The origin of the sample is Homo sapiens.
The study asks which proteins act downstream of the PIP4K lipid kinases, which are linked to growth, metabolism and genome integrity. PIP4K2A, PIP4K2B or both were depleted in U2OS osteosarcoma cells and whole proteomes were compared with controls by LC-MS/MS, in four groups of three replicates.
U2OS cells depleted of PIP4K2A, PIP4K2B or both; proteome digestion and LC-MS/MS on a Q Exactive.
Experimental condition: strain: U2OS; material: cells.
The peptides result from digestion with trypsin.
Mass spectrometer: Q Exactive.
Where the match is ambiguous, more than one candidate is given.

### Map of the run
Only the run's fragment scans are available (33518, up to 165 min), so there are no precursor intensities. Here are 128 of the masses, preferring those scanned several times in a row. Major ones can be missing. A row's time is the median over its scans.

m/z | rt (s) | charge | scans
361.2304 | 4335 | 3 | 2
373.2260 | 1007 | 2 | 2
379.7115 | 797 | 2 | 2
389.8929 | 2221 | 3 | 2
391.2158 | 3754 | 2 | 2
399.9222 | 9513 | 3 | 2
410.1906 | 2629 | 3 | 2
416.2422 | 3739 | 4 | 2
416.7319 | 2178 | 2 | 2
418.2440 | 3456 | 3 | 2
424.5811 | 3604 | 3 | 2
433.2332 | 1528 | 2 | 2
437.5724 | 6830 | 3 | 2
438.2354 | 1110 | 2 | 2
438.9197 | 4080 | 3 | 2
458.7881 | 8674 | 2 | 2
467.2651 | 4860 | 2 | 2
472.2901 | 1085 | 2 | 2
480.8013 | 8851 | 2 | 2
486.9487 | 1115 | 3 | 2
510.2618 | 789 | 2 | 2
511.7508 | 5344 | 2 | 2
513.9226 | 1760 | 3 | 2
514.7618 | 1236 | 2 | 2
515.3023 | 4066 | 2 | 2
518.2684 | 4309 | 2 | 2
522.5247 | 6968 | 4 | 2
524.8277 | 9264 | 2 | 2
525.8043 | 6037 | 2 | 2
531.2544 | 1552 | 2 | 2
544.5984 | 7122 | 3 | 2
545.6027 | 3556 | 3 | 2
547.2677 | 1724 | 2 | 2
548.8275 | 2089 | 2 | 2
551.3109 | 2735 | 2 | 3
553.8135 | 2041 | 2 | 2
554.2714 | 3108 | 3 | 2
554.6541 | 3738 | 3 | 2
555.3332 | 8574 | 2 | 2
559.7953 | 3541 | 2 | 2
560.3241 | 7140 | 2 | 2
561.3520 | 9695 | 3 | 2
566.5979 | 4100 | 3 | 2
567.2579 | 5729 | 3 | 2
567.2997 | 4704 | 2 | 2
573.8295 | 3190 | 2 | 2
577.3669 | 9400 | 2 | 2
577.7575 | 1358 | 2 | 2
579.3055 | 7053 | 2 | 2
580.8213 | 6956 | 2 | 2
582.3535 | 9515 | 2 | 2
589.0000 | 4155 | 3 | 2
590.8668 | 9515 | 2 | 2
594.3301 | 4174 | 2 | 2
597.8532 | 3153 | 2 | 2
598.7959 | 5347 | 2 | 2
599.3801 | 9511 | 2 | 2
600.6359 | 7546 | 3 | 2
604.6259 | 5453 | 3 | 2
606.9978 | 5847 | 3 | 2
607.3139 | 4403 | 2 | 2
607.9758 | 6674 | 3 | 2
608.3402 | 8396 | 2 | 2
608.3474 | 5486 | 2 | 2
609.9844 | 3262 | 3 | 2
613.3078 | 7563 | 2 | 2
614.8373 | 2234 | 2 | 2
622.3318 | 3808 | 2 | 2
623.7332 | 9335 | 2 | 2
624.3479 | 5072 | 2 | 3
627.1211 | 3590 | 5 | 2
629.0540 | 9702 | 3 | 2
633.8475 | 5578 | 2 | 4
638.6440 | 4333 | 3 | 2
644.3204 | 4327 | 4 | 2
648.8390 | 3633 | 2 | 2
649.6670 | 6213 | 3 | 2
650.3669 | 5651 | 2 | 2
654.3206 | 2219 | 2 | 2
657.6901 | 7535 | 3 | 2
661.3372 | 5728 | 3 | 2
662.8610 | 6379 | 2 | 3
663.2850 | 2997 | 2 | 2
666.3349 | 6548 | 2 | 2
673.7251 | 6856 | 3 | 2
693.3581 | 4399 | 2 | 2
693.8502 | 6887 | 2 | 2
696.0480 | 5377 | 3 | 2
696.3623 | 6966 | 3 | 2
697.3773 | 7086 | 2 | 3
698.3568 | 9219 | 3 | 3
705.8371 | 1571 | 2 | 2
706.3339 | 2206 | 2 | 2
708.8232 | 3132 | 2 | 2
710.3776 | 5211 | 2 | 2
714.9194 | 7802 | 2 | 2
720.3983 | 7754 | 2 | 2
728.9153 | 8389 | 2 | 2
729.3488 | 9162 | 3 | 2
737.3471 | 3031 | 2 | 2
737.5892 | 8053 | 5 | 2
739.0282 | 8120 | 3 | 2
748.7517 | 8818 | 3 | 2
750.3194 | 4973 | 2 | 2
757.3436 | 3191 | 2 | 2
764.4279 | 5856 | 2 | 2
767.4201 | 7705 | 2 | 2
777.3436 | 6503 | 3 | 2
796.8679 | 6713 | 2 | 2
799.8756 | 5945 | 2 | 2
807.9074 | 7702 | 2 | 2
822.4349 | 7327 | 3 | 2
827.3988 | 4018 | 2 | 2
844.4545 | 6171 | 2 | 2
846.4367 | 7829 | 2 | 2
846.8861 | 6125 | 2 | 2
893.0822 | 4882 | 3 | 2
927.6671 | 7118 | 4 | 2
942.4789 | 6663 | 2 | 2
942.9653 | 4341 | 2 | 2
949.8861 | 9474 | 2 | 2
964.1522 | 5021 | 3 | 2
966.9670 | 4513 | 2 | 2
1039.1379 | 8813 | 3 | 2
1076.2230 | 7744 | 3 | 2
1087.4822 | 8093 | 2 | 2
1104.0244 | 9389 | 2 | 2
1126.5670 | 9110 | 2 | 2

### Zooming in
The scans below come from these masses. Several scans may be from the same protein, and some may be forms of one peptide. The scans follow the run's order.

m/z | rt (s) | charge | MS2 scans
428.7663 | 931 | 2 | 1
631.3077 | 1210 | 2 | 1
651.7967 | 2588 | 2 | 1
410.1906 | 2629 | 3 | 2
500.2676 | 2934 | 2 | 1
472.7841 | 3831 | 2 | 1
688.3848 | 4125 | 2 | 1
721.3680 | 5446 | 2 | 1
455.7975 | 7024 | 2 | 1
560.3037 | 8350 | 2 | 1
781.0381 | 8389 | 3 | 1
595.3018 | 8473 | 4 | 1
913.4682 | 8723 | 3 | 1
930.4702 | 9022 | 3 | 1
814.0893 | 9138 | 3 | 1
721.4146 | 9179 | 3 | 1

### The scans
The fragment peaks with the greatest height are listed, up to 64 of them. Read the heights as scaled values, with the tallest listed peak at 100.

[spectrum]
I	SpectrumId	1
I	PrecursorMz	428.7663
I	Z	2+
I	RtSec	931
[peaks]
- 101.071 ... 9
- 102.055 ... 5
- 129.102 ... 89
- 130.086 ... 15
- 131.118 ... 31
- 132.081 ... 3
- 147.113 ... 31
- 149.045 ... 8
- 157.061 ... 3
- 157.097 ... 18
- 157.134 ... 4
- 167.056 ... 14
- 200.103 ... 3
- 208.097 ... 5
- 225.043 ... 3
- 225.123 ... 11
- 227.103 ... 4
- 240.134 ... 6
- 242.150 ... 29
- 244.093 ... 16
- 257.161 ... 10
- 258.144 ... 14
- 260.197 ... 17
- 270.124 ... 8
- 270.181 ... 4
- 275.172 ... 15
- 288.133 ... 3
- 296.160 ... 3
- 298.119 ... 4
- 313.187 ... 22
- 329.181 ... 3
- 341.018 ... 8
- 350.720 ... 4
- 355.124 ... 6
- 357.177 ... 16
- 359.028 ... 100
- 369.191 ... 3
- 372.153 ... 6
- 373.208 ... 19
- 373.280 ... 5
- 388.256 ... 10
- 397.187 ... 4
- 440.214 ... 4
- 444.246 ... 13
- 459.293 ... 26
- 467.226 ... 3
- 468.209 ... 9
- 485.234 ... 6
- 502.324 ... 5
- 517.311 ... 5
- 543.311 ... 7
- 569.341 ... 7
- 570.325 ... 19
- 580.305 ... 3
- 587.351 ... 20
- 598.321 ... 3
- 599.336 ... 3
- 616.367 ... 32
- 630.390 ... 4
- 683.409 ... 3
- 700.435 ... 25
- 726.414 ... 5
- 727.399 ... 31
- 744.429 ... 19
Annotation:
m/z 147.113: y1 +K
m/z 275.172: y2 +Q
m/z 388.256: y3 +I
m/z 459.293: y4 +A
m/z 587.351: y5 +Q
m/z 700.435: y6 +I
m/z 350.720: y6++
m/z 157.097: b2 +GV
m/z 270.181: b3 +I
m/z 130.086: y1-NH3
m/z 257.161: y2-H2O
m/z 258.144: y2-NH3
m/z 570.325: y5-NH3
m/z 683.409: y6-NH3
m/z 129.102: a2
m/z 313.187: IQA internal
m/z 101.071: imm(Q)
Best candidate: GVIQAIQK (99%)
From: Reticulon-4 (RTN4, Q9NQC3)

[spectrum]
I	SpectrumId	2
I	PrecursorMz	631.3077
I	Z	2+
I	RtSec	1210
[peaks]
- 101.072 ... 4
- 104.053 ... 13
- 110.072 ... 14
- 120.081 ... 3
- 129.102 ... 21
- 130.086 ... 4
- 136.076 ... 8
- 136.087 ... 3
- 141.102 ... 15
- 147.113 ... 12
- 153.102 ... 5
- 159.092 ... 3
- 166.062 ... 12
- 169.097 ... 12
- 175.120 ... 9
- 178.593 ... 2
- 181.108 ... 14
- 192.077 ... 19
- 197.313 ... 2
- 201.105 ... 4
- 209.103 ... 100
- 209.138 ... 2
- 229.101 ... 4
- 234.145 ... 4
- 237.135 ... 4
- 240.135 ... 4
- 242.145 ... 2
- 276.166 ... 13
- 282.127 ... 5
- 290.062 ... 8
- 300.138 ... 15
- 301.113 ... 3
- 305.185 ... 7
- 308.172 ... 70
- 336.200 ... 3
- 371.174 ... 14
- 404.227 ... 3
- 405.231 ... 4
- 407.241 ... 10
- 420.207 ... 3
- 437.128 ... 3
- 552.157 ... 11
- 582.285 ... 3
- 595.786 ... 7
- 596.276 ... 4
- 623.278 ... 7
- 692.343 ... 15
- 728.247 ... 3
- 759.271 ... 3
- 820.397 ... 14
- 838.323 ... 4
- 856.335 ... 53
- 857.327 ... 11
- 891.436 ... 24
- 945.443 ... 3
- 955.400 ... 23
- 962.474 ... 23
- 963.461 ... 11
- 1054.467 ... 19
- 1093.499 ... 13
Annotation:
m/z 175.120: y1 +R
m/z 276.166: y2 +T
m/z 692.343: y6
m/z 820.397: y7 +Q
m/z 891.436: y8 +A
m/z 962.474: y9 +A
m/z 595.786: y11++ +PM
m/z 169.097: b2 +AP
m/z 300.138: b3 +M
m/z 371.174: b4 +A
m/z 945.443: y9-NH3
m/z 282.127: b3-H2O
m/z 141.102: a2
m/z 101.072: imm(Q)
m/z 104.053: imm(M)
Best candidate: APMAAQGMVETR (99%)
From: Guanine nucleotide-binding protein subunit alpha-13 (GNA13, Q14344)

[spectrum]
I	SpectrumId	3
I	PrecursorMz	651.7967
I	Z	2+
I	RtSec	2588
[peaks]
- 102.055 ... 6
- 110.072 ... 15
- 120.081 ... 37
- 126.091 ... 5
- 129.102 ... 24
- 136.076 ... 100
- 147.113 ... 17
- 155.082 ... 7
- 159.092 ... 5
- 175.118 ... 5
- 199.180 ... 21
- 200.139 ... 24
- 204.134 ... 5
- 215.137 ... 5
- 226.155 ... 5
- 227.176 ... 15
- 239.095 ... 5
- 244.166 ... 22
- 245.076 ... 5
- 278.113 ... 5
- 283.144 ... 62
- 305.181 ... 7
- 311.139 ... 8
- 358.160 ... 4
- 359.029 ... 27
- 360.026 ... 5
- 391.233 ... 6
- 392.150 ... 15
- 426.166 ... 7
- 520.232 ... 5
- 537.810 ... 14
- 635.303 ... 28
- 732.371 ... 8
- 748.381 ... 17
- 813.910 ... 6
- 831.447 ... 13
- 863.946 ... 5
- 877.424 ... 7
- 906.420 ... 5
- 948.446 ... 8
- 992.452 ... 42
Annotation:
m/z 147.113: y1 +K
m/z 204.134: y2 +G
m/z 305.181: y3 +T
m/z 635.303: y6 +SQD
m/z 748.381: y7 +I
m/z 877.424: y8 +E
m/z 992.452: y9 +D
m/z 311.139: b2 +YF
m/z 426.166: b3 +D
m/z 129.102: y1-H2O
m/z 283.144: a2
m/z 245.076: DE internal
m/z 358.160: DEI internal
m/z 102.055: imm(E)
m/z 120.081: imm(F)
m/z 136.076: imm(Y)
Best candidate: YFDEISQDTGK (99%)
From: Eukaryotic peptide chain release factor subunit 1 (ETF1, P62495)

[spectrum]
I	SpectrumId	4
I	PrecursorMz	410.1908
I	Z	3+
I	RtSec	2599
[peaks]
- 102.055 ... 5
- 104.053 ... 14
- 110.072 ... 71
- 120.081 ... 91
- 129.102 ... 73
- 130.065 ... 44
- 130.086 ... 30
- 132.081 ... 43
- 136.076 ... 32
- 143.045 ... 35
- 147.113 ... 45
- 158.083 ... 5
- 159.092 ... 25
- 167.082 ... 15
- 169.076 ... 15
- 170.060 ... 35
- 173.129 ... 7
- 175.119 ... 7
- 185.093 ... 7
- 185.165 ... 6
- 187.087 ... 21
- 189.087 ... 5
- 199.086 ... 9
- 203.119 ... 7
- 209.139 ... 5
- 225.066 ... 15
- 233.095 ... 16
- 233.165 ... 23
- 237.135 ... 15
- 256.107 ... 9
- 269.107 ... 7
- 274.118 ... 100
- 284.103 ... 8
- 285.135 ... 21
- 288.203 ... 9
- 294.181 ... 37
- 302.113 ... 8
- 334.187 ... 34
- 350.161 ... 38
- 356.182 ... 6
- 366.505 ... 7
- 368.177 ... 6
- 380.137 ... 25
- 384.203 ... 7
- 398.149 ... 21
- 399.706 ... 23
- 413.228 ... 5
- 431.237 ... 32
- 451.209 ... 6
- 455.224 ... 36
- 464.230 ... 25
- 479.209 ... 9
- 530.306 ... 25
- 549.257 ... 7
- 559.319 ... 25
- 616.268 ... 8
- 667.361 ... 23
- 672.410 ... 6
Annotation:
m/z 147.113: y1 +K
m/z 294.181: y2 +F
m/z 431.237: y3 +H
m/z 530.306: y4 +V
m/z 667.361: y5 +H
m/z 334.187: y5++
m/z 399.706: y6++ +M
m/z 464.230: y7++ +E
m/z 302.113: b2 +DW
m/z 129.102: y1-H2O
m/z 130.086: y1-NH3
m/z 413.228: y3-H2O
m/z 455.224: y7-H2O++
m/z 284.103: b2-H2O
m/z 274.118: a2
m/z 209.139: HV-CO internal
m/z 237.135: HV internal
m/z 269.107: MH internal
m/z 285.135: HF internal
m/z 368.177: MHV internal
m/z 380.137: EMH-H2O internal
m/z 384.203: VHF internal
m/z 398.149: EMH internal
m/z 102.055: imm(E)
m/z 104.053: imm(M)
m/z 110.072: imm(H)
m/z 120.081: imm(F)
m/z 159.092: imm(W)
Best candidate: DWEMHVHFK (99%)
From: Vesicular integral-membrane protein VIP36 (LMAN2, Q12907)

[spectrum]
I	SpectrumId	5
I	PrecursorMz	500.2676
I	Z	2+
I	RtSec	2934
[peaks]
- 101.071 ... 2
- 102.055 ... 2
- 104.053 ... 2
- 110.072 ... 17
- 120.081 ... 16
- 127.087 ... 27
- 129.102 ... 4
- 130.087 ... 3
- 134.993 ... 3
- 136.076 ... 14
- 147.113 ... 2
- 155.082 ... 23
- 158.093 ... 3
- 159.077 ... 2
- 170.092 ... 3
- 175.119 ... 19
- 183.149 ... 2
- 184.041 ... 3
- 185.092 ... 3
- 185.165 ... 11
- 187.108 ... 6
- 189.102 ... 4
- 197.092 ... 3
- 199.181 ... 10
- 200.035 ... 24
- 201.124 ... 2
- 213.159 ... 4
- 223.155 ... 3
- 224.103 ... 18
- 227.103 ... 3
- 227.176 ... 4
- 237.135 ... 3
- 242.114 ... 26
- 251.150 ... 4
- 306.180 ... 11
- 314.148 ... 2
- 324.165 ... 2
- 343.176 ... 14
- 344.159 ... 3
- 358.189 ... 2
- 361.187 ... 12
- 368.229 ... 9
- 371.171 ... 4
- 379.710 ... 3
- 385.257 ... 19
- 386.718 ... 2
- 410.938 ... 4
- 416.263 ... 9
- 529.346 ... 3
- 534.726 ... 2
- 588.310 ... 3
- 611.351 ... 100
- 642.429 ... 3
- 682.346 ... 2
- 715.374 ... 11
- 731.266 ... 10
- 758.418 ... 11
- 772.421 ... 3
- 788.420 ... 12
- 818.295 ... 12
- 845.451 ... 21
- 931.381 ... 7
Annotation:
m/z 175.119: y1 +R
m/z 385.257: y3 +PL
m/z 611.351: y5 +PE
m/z 306.180: y5++
m/z 758.418: y6 +F
m/z 379.710: y6++
m/z 845.451: y7 +S
m/z 155.082: b2 +GP
m/z 242.114: b3 +S
m/z 158.093: y1-NH3
m/z 368.229: y3-NH3
m/z 224.103: b3-H2O
m/z 371.171: b4-H2O
m/z 127.087: a2
m/z 185.092: PS internal
m/z 227.103: PE internal
m/z 102.055: imm(E)
m/z 120.081: imm(F)
Best candidate: GPSFPEPLR (99%)
From: Uroporphyrinogen decarboxylase (UROD, P06132)

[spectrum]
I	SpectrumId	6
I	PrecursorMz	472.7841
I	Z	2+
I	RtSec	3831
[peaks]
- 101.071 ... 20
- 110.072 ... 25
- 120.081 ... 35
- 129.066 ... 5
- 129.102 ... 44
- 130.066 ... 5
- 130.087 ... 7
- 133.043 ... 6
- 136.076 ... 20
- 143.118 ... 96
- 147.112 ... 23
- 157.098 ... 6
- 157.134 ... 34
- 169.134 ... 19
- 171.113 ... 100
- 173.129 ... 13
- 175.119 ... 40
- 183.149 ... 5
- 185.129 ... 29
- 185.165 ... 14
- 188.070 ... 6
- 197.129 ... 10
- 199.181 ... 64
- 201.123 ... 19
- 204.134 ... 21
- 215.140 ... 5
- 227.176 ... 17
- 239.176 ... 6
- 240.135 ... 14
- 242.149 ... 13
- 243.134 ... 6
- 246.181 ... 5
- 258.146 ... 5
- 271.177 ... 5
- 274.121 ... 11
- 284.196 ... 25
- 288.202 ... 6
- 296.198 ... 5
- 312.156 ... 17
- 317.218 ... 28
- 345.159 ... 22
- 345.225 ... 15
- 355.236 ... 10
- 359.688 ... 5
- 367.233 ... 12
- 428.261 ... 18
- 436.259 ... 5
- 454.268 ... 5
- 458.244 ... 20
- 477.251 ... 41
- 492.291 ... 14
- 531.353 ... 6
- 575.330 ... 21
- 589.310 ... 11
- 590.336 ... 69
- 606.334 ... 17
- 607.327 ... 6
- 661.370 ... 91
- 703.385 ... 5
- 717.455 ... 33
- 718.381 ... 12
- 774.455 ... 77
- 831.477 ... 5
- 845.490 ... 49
Annotation:
m/z 147.112: y1 +K
m/z 204.134: y2 +G
m/z 317.218: y3 +L
m/z 477.251: y4 +C[+57.0215]
m/z 590.336: y5 +L
m/z 661.370: y6 +A
m/z 774.455: y7 +L
m/z 845.490: y8 +A
m/z 171.113: b2 +VA
m/z 284.196: b3 +L
m/z 355.236: b4 +A
m/z 129.102: y1-H2O
m/z 130.087: y1-NH3
m/z 143.118: a2
m/z 157.134: AL-CO internal
m/z 185.129: AL internal
m/z 274.121: LC[+57.0215] internal
m/z 345.159: ALC[+57.0215] internal
m/z 458.244: LALC[+57.0215] internal
m/z 133.043: imm(C(cam))
Best candidate: VALALC[+57.0215]LGK (99%)
From: ATP-binding cassette sub-family E member 1 (ABCE1, P61221)

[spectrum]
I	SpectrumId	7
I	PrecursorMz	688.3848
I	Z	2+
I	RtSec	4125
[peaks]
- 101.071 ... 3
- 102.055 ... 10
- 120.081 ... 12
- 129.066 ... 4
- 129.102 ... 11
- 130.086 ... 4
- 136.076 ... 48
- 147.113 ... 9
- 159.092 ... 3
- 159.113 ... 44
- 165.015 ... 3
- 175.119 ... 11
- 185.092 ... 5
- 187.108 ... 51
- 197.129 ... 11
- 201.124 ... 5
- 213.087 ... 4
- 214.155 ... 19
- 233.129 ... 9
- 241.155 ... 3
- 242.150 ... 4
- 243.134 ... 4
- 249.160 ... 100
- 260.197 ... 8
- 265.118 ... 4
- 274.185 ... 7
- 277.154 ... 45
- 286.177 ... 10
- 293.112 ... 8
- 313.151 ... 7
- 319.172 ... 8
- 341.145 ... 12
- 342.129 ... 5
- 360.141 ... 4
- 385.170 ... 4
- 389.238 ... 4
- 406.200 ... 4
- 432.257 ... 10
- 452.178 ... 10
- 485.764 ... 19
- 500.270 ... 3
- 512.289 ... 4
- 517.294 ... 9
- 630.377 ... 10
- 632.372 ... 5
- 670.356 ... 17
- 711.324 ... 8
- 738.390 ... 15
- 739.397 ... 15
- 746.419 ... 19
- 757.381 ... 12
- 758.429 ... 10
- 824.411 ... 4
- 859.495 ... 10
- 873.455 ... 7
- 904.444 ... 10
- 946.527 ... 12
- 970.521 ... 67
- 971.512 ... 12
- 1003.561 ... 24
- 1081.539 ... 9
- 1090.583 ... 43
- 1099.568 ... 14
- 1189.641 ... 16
Annotation:
m/z 175.119: y1 +R
m/z 319.172: y3 +GS
m/z 432.257: y4 +L
m/z 632.372: y6 +TV
m/z 746.419: y7 +N
m/z 859.495: y8 +I
m/z 946.527: y9 +S
m/z 1003.561: y10 +G
m/z 1090.583: y11 +S
m/z 1189.641: y12 +V
m/z 187.108: b2 +SV
m/z 286.177: b3 +V
m/z 159.113: a2
Best candidate: SVVSGSINTVLGSR (90%)
From: Perilipin-2 (PLIN2, Q99541)
Another precursor seems to contribute: LYEPDQLQELK [z=2] - y1 147.113, y2 260.197, b2 277.154, y3 389.238, b3 406.200, y4 517.294, y8 970.521, y9 1099.568

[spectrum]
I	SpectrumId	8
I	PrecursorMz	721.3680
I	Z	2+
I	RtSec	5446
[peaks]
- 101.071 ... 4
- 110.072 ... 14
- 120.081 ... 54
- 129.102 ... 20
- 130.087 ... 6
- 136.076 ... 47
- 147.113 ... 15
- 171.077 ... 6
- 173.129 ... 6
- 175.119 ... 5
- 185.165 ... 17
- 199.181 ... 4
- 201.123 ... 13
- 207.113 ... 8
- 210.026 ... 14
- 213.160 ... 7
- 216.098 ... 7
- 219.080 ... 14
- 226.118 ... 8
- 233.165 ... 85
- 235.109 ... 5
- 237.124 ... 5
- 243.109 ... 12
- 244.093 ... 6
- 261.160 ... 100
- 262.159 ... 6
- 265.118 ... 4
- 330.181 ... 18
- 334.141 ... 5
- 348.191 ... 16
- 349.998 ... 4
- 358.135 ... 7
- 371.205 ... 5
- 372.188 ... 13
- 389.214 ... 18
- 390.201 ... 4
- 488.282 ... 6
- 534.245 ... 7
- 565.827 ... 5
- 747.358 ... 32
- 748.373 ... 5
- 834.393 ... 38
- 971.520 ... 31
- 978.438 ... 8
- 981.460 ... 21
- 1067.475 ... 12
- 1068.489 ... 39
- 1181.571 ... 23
Annotation:
m/z 147.113: y1 +K
m/z 389.214: y3 +QN
m/z 488.282: y4 +V
m/z 747.358: y7 +GSD
m/z 834.393: y8 +S
m/z 981.460: y9 +F
m/z 1068.489: y10 +S
m/z 261.160: b2 +LF
m/z 1181.571: b11
m/z 129.102: y1-H2O
m/z 130.087: y1-NH3
m/z 371.205: y3-H2O
m/z 372.188: y3-NH3
m/z 233.165: a2
m/z 173.129: LS-CO internal
m/z 201.123: LS internal
m/z 207.113: SF-CO internal
m/z 235.109: SF internal
m/z 243.109: QN internal
m/z 330.181: FLS-H2O internal
m/z 348.191: FLS internal
m/z 101.071: imm(Q)
m/z 120.081: imm(F)
Best candidate: LFLSFSGSDVQNK (99%)
From: Sorting nexin-8 (SNX8, Q9Y5X2)

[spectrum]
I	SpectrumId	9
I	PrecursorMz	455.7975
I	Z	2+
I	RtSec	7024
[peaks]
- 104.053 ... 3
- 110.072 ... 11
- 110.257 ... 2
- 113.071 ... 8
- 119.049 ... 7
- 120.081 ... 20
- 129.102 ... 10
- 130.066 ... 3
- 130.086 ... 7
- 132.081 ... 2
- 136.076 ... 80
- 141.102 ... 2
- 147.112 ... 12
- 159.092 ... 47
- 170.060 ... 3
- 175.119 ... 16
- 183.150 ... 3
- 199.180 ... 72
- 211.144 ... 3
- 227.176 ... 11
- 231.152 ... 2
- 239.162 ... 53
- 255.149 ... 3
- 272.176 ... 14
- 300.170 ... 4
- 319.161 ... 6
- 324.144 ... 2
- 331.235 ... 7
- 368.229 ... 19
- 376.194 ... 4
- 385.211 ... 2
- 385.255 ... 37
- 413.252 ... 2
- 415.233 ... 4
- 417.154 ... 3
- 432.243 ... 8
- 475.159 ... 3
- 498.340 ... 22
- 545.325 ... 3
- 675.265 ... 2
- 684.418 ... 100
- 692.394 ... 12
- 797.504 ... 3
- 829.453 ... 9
Annotation:
m/z 175.119: y1 +R
m/z 385.255: y3 +PL
m/z 498.340: y4 +L
m/z 684.418: y5 +W
m/z 797.504: y6 +I
m/z 227.176: b2 +LI
m/z 413.252: b3 +W
m/z 368.229: y3-NH3
m/z 199.180: a2
m/z 183.150: LP-CO internal
m/z 211.144: LP internal
m/z 272.176: IW-CO internal
m/z 300.170: IW internal
m/z 159.092: imm(W)
Best candidate: LIWLPLR (99%)
From: Midasin (MDN1, Q9NU22)
Another precursor seems to contribute: YGMWHFLLGDK [z=3] - y1 147.112, y3 319.161, y4 432.243, y5 545.325, y6 692.394, y7 829.453

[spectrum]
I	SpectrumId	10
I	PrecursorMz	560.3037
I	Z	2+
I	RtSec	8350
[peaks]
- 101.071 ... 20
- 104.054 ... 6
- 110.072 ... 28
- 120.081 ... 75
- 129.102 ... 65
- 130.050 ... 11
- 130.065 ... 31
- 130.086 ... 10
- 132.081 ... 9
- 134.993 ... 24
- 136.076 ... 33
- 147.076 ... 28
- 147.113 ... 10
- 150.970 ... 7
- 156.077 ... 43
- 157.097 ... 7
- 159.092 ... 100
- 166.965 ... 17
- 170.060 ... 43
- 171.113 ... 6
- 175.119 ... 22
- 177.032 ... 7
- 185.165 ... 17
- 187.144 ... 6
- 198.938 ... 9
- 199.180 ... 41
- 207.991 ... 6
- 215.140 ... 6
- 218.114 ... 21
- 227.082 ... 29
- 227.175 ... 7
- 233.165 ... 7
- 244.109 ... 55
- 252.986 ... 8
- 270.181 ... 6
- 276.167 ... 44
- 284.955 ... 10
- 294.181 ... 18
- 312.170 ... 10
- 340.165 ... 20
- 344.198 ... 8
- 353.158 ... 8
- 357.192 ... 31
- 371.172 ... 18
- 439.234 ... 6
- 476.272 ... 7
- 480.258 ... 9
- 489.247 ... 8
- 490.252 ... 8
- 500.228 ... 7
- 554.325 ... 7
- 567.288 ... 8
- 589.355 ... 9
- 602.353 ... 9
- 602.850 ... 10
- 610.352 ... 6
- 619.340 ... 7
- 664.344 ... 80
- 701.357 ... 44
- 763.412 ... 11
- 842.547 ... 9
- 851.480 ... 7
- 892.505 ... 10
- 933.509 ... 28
Annotation:
m/z 147.113: y1 +K
m/z 294.181: y2 +F
m/z 480.258: y3 +W
m/z 567.288: y4 +S
m/z 664.344: y5 +P
m/z 763.412: y6 +V
m/z 933.509: y8 +GL
m/z 244.109: b2 +WG
m/z 357.192: b3 +L
m/z 129.102: y1-H2O
m/z 130.086: y1-NH3
m/z 270.181: GLV internal
m/z 353.158: PSW-H2O internal
m/z 371.172: PSW internal
m/z 120.081: imm(F)
m/z 159.092: imm(W)
Best candidate: WGLVPSWFK (99%)
From: Abasic site processing protein HMCES (HMCES, Q96FZ2)

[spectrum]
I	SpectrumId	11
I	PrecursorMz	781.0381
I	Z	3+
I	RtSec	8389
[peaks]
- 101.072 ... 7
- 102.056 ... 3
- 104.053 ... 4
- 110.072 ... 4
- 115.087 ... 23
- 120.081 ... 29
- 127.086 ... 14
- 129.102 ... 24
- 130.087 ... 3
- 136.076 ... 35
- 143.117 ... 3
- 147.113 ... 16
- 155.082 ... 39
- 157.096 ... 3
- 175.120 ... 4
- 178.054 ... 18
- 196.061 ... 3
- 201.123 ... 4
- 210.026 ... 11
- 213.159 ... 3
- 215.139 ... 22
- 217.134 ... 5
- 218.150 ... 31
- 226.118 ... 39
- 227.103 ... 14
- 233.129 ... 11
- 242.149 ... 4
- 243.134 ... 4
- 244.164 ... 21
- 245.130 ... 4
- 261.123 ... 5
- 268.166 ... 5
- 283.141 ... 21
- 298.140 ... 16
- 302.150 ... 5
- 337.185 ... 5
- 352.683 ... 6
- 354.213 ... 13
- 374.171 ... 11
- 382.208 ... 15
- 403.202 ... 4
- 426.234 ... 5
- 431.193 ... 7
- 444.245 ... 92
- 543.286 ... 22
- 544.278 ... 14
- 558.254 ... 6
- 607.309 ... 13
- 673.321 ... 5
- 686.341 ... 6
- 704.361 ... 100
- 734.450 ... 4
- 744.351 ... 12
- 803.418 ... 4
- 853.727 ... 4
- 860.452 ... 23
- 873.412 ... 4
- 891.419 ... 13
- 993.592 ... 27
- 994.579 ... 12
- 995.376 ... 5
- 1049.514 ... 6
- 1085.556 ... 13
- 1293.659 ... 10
Annotation:
m/z 147.113: y1 +K
m/z 218.150: y2 +A
m/z 444.245: y4 +PE
m/z 607.309: y5 +Y
m/z 704.361: y6 +P
m/z 352.683: y6++
m/z 860.452: y8 +GV
m/z 1085.556: y10 +PQ
m/z 543.286: y10++
m/z 155.082: b2 +GP
m/z 302.150: b3 +F
m/z 431.193: b4 +E
m/z 544.278: b5 +L
m/z 673.321: b6 +E
m/z 744.351: b7 +A
m/z 891.419: b8 +F
m/z 129.102: y1-H2O
m/z 130.087: y1-NH3
m/z 201.123: y2-NH3
m/z 426.234: y4-H2O
m/z 873.412: b8-H2O
m/z 127.086: a2
m/z 157.096: GV internal
m/z 215.139: EL-CO internal
m/z 217.134: PF-CO internal
m/z 226.118: PQ internal
m/z 227.103: PE internal
m/z 233.129: PY-CO internal
m/z 243.134: EL internal
m/z 245.130: PF internal
m/z 261.123: PY internal
m/z 283.141: PQG internal
m/z 298.140: PEA internal
m/z 374.171: PFE internal
m/z 382.208: PQGV internal
m/z 558.254: PYPEA internal
m/z 101.072: imm(Q)
m/z 102.056: imm(E)
m/z 120.081: imm(F)
m/z 136.076: imm(Y)
Best candidate: GPFELEAFYSDPQGVPYPEAK (99%)
From: Heat shock protein 105 kDa (HSPH1, Q92598)

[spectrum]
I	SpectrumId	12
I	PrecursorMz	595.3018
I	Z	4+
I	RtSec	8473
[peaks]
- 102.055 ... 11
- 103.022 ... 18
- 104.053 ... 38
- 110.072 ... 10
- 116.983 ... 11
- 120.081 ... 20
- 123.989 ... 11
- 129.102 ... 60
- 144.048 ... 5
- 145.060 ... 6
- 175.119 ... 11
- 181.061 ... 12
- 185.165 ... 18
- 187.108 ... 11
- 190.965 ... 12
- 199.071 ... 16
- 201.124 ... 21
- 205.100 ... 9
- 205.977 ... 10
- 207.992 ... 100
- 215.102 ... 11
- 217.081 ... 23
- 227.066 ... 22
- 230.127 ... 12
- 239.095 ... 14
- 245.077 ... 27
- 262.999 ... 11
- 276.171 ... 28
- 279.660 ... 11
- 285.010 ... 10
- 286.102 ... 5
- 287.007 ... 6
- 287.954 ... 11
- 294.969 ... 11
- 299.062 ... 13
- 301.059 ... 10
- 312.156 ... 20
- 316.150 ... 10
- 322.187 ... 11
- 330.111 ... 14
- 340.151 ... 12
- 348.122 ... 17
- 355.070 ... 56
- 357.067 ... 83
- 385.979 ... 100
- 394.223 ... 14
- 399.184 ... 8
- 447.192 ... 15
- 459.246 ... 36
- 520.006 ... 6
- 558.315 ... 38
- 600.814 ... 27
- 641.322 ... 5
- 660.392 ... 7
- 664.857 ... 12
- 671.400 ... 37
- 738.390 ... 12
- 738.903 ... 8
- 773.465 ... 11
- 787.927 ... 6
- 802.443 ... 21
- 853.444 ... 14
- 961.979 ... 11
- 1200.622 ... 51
Annotation:
m/z 175.119: y1 +R
m/z 322.187: y2 +F
m/z 459.246: y3 +H
m/z 230.127: y3++
m/z 558.315: y4 +V
m/z 279.660: y4++
m/z 671.400: y5 +L
m/z 802.443: y6 +M
m/z 1200.622: y10
m/z 600.814: y10++
m/z 664.857: y11++ +K
m/z 738.390: y12++ +F
m/z 787.927: y13++ +V
m/z 853.444: y14++ +M
m/z 641.322: y16+++ +DT
m/z 245.077: b2 +ED
m/z 227.066: b2-H2O
m/z 340.151: b3-H2O
m/z 102.055: a1
m/z 217.081: a2
m/z 316.150: VDT internal
m/z 330.111: DTM-H2O internal
m/z 348.122: DTM internal
m/z 399.184: PSDV internal
m/z 447.192: VDTM internal
m/z 104.053: imm(M)
m/z 110.072: imm(H)
m/z 120.081: imm(F)
Best candidate: EDIVDTMVFKPSDVMLVHFR (99%)
From: Ataxin-2-like protein (ATXN2L, Q8WWM7)

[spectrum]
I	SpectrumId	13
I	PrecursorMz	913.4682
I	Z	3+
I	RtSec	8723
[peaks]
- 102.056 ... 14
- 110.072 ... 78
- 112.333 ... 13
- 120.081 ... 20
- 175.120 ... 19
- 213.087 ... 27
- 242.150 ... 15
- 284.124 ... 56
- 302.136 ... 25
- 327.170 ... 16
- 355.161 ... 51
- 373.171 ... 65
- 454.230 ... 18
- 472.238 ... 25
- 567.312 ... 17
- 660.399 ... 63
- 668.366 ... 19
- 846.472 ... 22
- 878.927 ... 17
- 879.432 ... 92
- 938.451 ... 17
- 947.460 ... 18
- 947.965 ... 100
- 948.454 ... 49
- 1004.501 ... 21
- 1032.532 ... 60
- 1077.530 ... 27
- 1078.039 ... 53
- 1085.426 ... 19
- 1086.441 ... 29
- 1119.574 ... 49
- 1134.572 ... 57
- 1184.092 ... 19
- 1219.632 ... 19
Annotation:
m/z 175.120: y1 +R
m/z 660.399: y6
m/z 846.472: y8 +AD
m/z 1032.532: y9 +W
m/z 1119.574: y10 +S
m/z 878.927: y17++
m/z 947.460: y18++ +H
m/z 1077.530: y20++ +FL
m/z 302.136: b3 +ETA
m/z 373.171: b4 +A
m/z 472.238: b5 +V
m/z 938.451: y18-H2O++
m/z 213.087: b2-H2O
m/z 284.124: b3-H2O
m/z 355.161: b4-H2O
m/z 454.230: b5-H2O
m/z 567.312: b6-H2O
m/z 102.056: a1
m/z 242.150: AAV internal
m/z 110.072: imm(H)
m/z 120.081: imm(F)
m/z 1078.039: y20++ isotope
Best candidate: ETAAVIFLHGLGDTGHSWADALSTIR (90%)
From: Acyl-protein thioesterase 2 (LYPLA2, O95372)

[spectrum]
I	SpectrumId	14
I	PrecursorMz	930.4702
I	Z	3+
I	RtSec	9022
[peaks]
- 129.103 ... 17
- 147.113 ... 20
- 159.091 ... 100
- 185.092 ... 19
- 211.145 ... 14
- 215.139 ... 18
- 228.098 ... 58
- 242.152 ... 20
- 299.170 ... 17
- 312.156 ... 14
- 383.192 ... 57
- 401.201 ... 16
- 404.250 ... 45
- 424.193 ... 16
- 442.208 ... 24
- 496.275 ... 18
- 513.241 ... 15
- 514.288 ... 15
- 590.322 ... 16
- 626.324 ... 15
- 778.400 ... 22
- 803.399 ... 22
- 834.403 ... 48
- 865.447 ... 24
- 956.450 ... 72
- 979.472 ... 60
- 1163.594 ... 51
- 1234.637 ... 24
Annotation:
m/z 147.113: y1 +K
m/z 404.250: y4 +GSL
m/z 590.322: y5 +W
m/z 778.400: y7 +ST
m/z 865.447: y8 +S
m/z 979.472: y9 +N
m/z 1163.594: y11 +AL
m/z 1234.637: y12 +A
m/z 401.201: b4
m/z 514.288: b5 +I
m/z 129.103: y1-H2O
m/z 312.156: b3-H2O
m/z 383.192: b4-H2O
m/z 496.275: b5-H2O
m/z 215.139: a2
m/z 185.092: PS internal
m/z 211.145: PL internal
m/z 299.170: ALN internal
m/z 442.208: PSWA internal
m/z 513.241: PSWAA internal
m/z 626.324: PSWAAL internal
m/z 159.091: imm(W)
Best candidate: ELSAIGSDTTPLPSWAALNSSTWGSLK (90%)
From: Sorting nexin-8 (SNX8, Q9Y5X2)

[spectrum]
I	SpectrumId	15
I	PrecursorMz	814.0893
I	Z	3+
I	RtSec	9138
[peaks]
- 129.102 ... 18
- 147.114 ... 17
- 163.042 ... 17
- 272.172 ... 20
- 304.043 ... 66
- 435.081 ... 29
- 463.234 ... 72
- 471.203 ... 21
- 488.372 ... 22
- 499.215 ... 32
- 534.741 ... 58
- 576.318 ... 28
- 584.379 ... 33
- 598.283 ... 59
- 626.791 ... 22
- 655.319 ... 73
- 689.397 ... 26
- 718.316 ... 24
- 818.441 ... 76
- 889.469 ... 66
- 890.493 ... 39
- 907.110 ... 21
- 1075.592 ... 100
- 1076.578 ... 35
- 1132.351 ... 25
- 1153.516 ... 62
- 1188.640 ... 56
Annotation:
m/z 147.114: y1 +K
m/z 463.234: y4 +NAM
m/z 576.318: y5 +I
m/z 689.397: y6 +L
m/z 818.441: y7 +E
m/z 889.469: y8 +A
m/z 1075.592: y10 +SV
m/z 655.319: b7
m/z 1153.516: b12
m/z 129.102: y1-H2O
m/z 471.203: PANGM internal
m/z 499.215: PTGEN internal
m/z 598.283: PTGENV internal
Best candidate: LAPANGMPTGENVISVAELINAMK (90%)
From: Mitochondrial proton/calcium exchanger protein (LETM1, O95202)

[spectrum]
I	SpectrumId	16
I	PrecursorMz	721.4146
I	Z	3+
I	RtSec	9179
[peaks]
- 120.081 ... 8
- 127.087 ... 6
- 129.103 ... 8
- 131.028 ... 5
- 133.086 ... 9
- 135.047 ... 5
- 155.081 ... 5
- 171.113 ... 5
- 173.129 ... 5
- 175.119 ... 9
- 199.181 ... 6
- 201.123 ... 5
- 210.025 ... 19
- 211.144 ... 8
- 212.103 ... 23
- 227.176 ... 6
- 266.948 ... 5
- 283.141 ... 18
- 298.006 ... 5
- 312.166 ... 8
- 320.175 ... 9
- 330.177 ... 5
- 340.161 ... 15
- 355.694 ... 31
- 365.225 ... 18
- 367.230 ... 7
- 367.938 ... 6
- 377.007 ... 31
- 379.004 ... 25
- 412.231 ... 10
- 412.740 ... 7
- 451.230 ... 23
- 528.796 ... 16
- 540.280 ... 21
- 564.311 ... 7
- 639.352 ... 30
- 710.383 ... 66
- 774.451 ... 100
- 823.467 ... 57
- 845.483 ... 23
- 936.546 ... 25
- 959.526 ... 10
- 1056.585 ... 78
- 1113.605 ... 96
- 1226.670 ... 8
Annotation:
m/z 175.119: y1 +R
m/z 451.230: y3 +FE
m/z 564.311: y4 +I
m/z 774.451: y6 +PL
m/z 845.483: y7 +A
m/z 959.526: y8 +N
m/z 1056.585: y9 +P
m/z 528.796: y9++
m/z 1113.605: y10 +G
m/z 1226.670: y11 +I
m/z 540.280: b7
m/z 639.352: b8 +V
m/z 710.383: b9 +A
m/z 823.467: b10 +L
m/z 936.546: b11 +L
m/z 171.113: a2
m/z 127.087: GP-CO internal
m/z 155.081: GP internal
m/z 199.181: LL-CO internal
m/z 211.144: PL internal
m/z 212.103: PN internal
m/z 227.176: LL internal
m/z 283.141: PNA internal
m/z 340.161: GPNA internal
m/z 120.081: imm(F)
Best candidate: PTGGVGAVALLIGPNAPLIFER (90%)
From: Hydroxymethylglutaryl-CoA synthase, cytoplasmic (HMGCS1, Q01581)

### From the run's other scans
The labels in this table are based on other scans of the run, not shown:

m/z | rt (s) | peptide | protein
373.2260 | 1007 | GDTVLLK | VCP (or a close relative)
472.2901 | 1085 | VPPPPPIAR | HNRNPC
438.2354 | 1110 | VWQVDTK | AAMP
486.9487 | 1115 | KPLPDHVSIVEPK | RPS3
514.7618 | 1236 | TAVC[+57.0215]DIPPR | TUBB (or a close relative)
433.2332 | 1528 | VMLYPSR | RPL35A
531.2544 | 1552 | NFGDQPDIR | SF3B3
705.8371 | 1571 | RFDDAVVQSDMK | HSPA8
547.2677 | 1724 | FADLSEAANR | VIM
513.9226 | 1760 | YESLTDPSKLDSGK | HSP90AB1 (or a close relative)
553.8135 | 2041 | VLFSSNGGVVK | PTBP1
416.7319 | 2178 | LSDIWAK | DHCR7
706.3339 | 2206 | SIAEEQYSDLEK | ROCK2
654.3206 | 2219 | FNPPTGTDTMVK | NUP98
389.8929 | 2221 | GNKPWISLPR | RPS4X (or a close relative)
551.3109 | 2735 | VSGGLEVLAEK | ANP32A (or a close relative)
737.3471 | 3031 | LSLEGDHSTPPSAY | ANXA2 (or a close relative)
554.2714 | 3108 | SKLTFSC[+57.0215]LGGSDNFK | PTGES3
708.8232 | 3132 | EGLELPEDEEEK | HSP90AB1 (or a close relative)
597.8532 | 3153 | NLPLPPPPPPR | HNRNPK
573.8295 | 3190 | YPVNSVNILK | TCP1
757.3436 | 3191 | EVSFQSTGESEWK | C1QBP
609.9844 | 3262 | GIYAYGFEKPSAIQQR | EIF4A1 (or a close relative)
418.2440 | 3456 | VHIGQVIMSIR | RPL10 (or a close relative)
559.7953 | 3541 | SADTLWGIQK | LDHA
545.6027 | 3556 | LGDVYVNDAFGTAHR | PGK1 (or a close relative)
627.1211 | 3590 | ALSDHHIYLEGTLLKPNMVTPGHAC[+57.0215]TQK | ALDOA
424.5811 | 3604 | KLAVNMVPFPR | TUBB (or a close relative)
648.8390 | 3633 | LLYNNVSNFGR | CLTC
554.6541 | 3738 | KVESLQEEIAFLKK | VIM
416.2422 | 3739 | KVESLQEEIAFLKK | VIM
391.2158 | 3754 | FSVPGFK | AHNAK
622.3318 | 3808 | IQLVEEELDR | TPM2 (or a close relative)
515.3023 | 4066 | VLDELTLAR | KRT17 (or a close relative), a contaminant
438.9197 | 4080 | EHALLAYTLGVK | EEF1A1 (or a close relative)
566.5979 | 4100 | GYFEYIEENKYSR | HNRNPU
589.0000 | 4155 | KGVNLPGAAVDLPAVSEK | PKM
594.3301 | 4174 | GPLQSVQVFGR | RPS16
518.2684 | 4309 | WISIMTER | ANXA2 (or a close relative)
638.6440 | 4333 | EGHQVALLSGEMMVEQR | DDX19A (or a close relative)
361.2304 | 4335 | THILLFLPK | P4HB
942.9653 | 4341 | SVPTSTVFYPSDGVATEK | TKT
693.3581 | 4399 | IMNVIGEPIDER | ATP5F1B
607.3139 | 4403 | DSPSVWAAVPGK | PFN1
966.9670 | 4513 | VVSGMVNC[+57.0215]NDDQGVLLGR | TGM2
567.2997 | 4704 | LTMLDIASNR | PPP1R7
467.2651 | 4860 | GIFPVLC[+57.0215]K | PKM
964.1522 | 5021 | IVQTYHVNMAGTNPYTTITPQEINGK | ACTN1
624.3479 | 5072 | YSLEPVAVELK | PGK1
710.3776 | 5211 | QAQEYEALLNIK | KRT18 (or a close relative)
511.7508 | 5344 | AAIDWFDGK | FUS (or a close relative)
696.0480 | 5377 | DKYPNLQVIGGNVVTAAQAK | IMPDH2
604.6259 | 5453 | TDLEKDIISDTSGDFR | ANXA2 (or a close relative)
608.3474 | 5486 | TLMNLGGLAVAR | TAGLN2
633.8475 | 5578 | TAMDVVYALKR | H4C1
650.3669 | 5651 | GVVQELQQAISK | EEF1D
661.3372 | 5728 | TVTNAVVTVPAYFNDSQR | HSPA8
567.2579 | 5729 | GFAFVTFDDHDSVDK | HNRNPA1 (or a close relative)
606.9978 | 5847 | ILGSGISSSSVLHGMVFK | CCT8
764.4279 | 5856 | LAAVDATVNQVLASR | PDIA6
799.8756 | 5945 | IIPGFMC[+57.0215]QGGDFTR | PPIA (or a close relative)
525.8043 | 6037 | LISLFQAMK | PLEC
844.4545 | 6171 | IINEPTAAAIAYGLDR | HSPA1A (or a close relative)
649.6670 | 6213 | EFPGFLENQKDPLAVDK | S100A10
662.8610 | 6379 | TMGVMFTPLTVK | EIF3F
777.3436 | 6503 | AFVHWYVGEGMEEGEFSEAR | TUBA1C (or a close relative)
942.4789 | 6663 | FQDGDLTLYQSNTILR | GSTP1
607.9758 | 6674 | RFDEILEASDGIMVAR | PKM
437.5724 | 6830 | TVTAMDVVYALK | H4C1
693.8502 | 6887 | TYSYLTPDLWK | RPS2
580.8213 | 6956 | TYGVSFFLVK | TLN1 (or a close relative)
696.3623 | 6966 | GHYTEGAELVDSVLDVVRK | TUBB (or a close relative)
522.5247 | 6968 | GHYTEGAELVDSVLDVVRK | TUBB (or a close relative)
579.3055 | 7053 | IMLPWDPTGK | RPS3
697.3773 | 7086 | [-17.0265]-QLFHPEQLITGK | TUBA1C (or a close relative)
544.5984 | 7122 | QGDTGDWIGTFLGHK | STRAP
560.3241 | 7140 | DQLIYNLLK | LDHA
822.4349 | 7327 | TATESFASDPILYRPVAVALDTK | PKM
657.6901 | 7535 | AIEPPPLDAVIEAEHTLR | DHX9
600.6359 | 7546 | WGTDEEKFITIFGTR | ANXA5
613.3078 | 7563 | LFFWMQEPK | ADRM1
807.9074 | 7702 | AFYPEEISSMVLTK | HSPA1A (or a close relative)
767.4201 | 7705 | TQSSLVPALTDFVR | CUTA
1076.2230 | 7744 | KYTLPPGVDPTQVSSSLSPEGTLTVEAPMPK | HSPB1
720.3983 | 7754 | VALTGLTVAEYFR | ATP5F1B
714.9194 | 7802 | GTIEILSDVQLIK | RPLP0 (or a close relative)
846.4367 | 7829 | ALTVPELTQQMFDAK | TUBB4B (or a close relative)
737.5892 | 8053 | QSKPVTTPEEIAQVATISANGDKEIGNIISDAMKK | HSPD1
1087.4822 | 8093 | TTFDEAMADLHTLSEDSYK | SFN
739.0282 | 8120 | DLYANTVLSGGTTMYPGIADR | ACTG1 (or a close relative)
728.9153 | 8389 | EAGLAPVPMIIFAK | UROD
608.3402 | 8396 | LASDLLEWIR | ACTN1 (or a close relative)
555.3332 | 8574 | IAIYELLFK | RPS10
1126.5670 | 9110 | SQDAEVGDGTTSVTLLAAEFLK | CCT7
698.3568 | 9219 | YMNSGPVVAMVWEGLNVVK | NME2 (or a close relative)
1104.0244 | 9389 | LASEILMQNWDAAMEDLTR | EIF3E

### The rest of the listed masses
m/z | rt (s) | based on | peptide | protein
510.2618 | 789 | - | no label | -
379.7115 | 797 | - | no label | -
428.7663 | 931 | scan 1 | GVIQAIQK | RTN4
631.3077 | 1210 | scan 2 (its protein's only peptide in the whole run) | APMAAQGMVETR | GNA13 (rests on one peptide)
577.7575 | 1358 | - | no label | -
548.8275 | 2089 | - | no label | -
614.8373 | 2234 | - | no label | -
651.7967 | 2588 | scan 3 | YFDEISQDTGK | ETF1
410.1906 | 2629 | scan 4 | DWEMHVHFK | LMAN2
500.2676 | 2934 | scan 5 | GPSFPEPLR | UROD
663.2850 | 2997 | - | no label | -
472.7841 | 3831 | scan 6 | VALALC[+57.0215]LGK | ABCE1
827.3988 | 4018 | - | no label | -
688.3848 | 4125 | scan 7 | SVVSGSINTVLGSR | PLIN2
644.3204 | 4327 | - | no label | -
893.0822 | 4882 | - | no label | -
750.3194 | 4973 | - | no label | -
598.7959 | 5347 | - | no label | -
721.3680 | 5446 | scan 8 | LFLSFSGSDVQNK | SNX8
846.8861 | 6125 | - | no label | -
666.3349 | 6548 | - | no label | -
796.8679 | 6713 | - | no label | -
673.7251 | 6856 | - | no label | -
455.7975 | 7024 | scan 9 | LIWLPLR | MDN1
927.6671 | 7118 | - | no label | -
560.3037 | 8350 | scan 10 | WGLVPSWFK | HMCES
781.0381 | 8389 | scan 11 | GPFELEAFYSDPQGVPYPEAK | HSPH1
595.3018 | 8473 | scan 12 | EDIVDTMVFKPSDVMLVHFR | ATXN2L
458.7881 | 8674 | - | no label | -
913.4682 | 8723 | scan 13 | ETAAVIFLHGLGDTGHSWADALSTIR | LYPLA2
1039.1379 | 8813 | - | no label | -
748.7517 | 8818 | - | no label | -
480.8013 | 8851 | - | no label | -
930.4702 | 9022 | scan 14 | ELSAIGSDTTPLPSWAALNSSTWGSLK | SNX8
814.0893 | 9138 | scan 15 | LAPANGMPTGENVISVAELINAMK | LETM1
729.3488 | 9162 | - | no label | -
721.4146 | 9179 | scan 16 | PTGGVGAVALLIGPNAPLIFER | HMGCS1
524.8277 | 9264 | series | likely a PEG-type polymer or detergent, one of a series 44.026 Da apart in neutral mass | -
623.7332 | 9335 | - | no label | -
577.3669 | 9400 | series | likely a PEG-type polymer or detergent, one of a series 44.026 Da apart in neutral mass | -
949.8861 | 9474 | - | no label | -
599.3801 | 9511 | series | likely a PEG-type polymer or detergent, one of a series 44.026 Da apart in neutral mass | -
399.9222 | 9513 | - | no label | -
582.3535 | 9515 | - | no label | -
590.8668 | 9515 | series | likely a PEG-type polymer or detergent, one of a series 44.026 Da apart in neutral mass | -
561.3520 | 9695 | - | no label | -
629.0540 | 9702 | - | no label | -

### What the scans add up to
- Scans 8 and 14: 2 peptides of Sorting nexin-8 (SNX8, Q9Y5X2). These scans cover residues 173-185 and 259-285 of its 465 residues.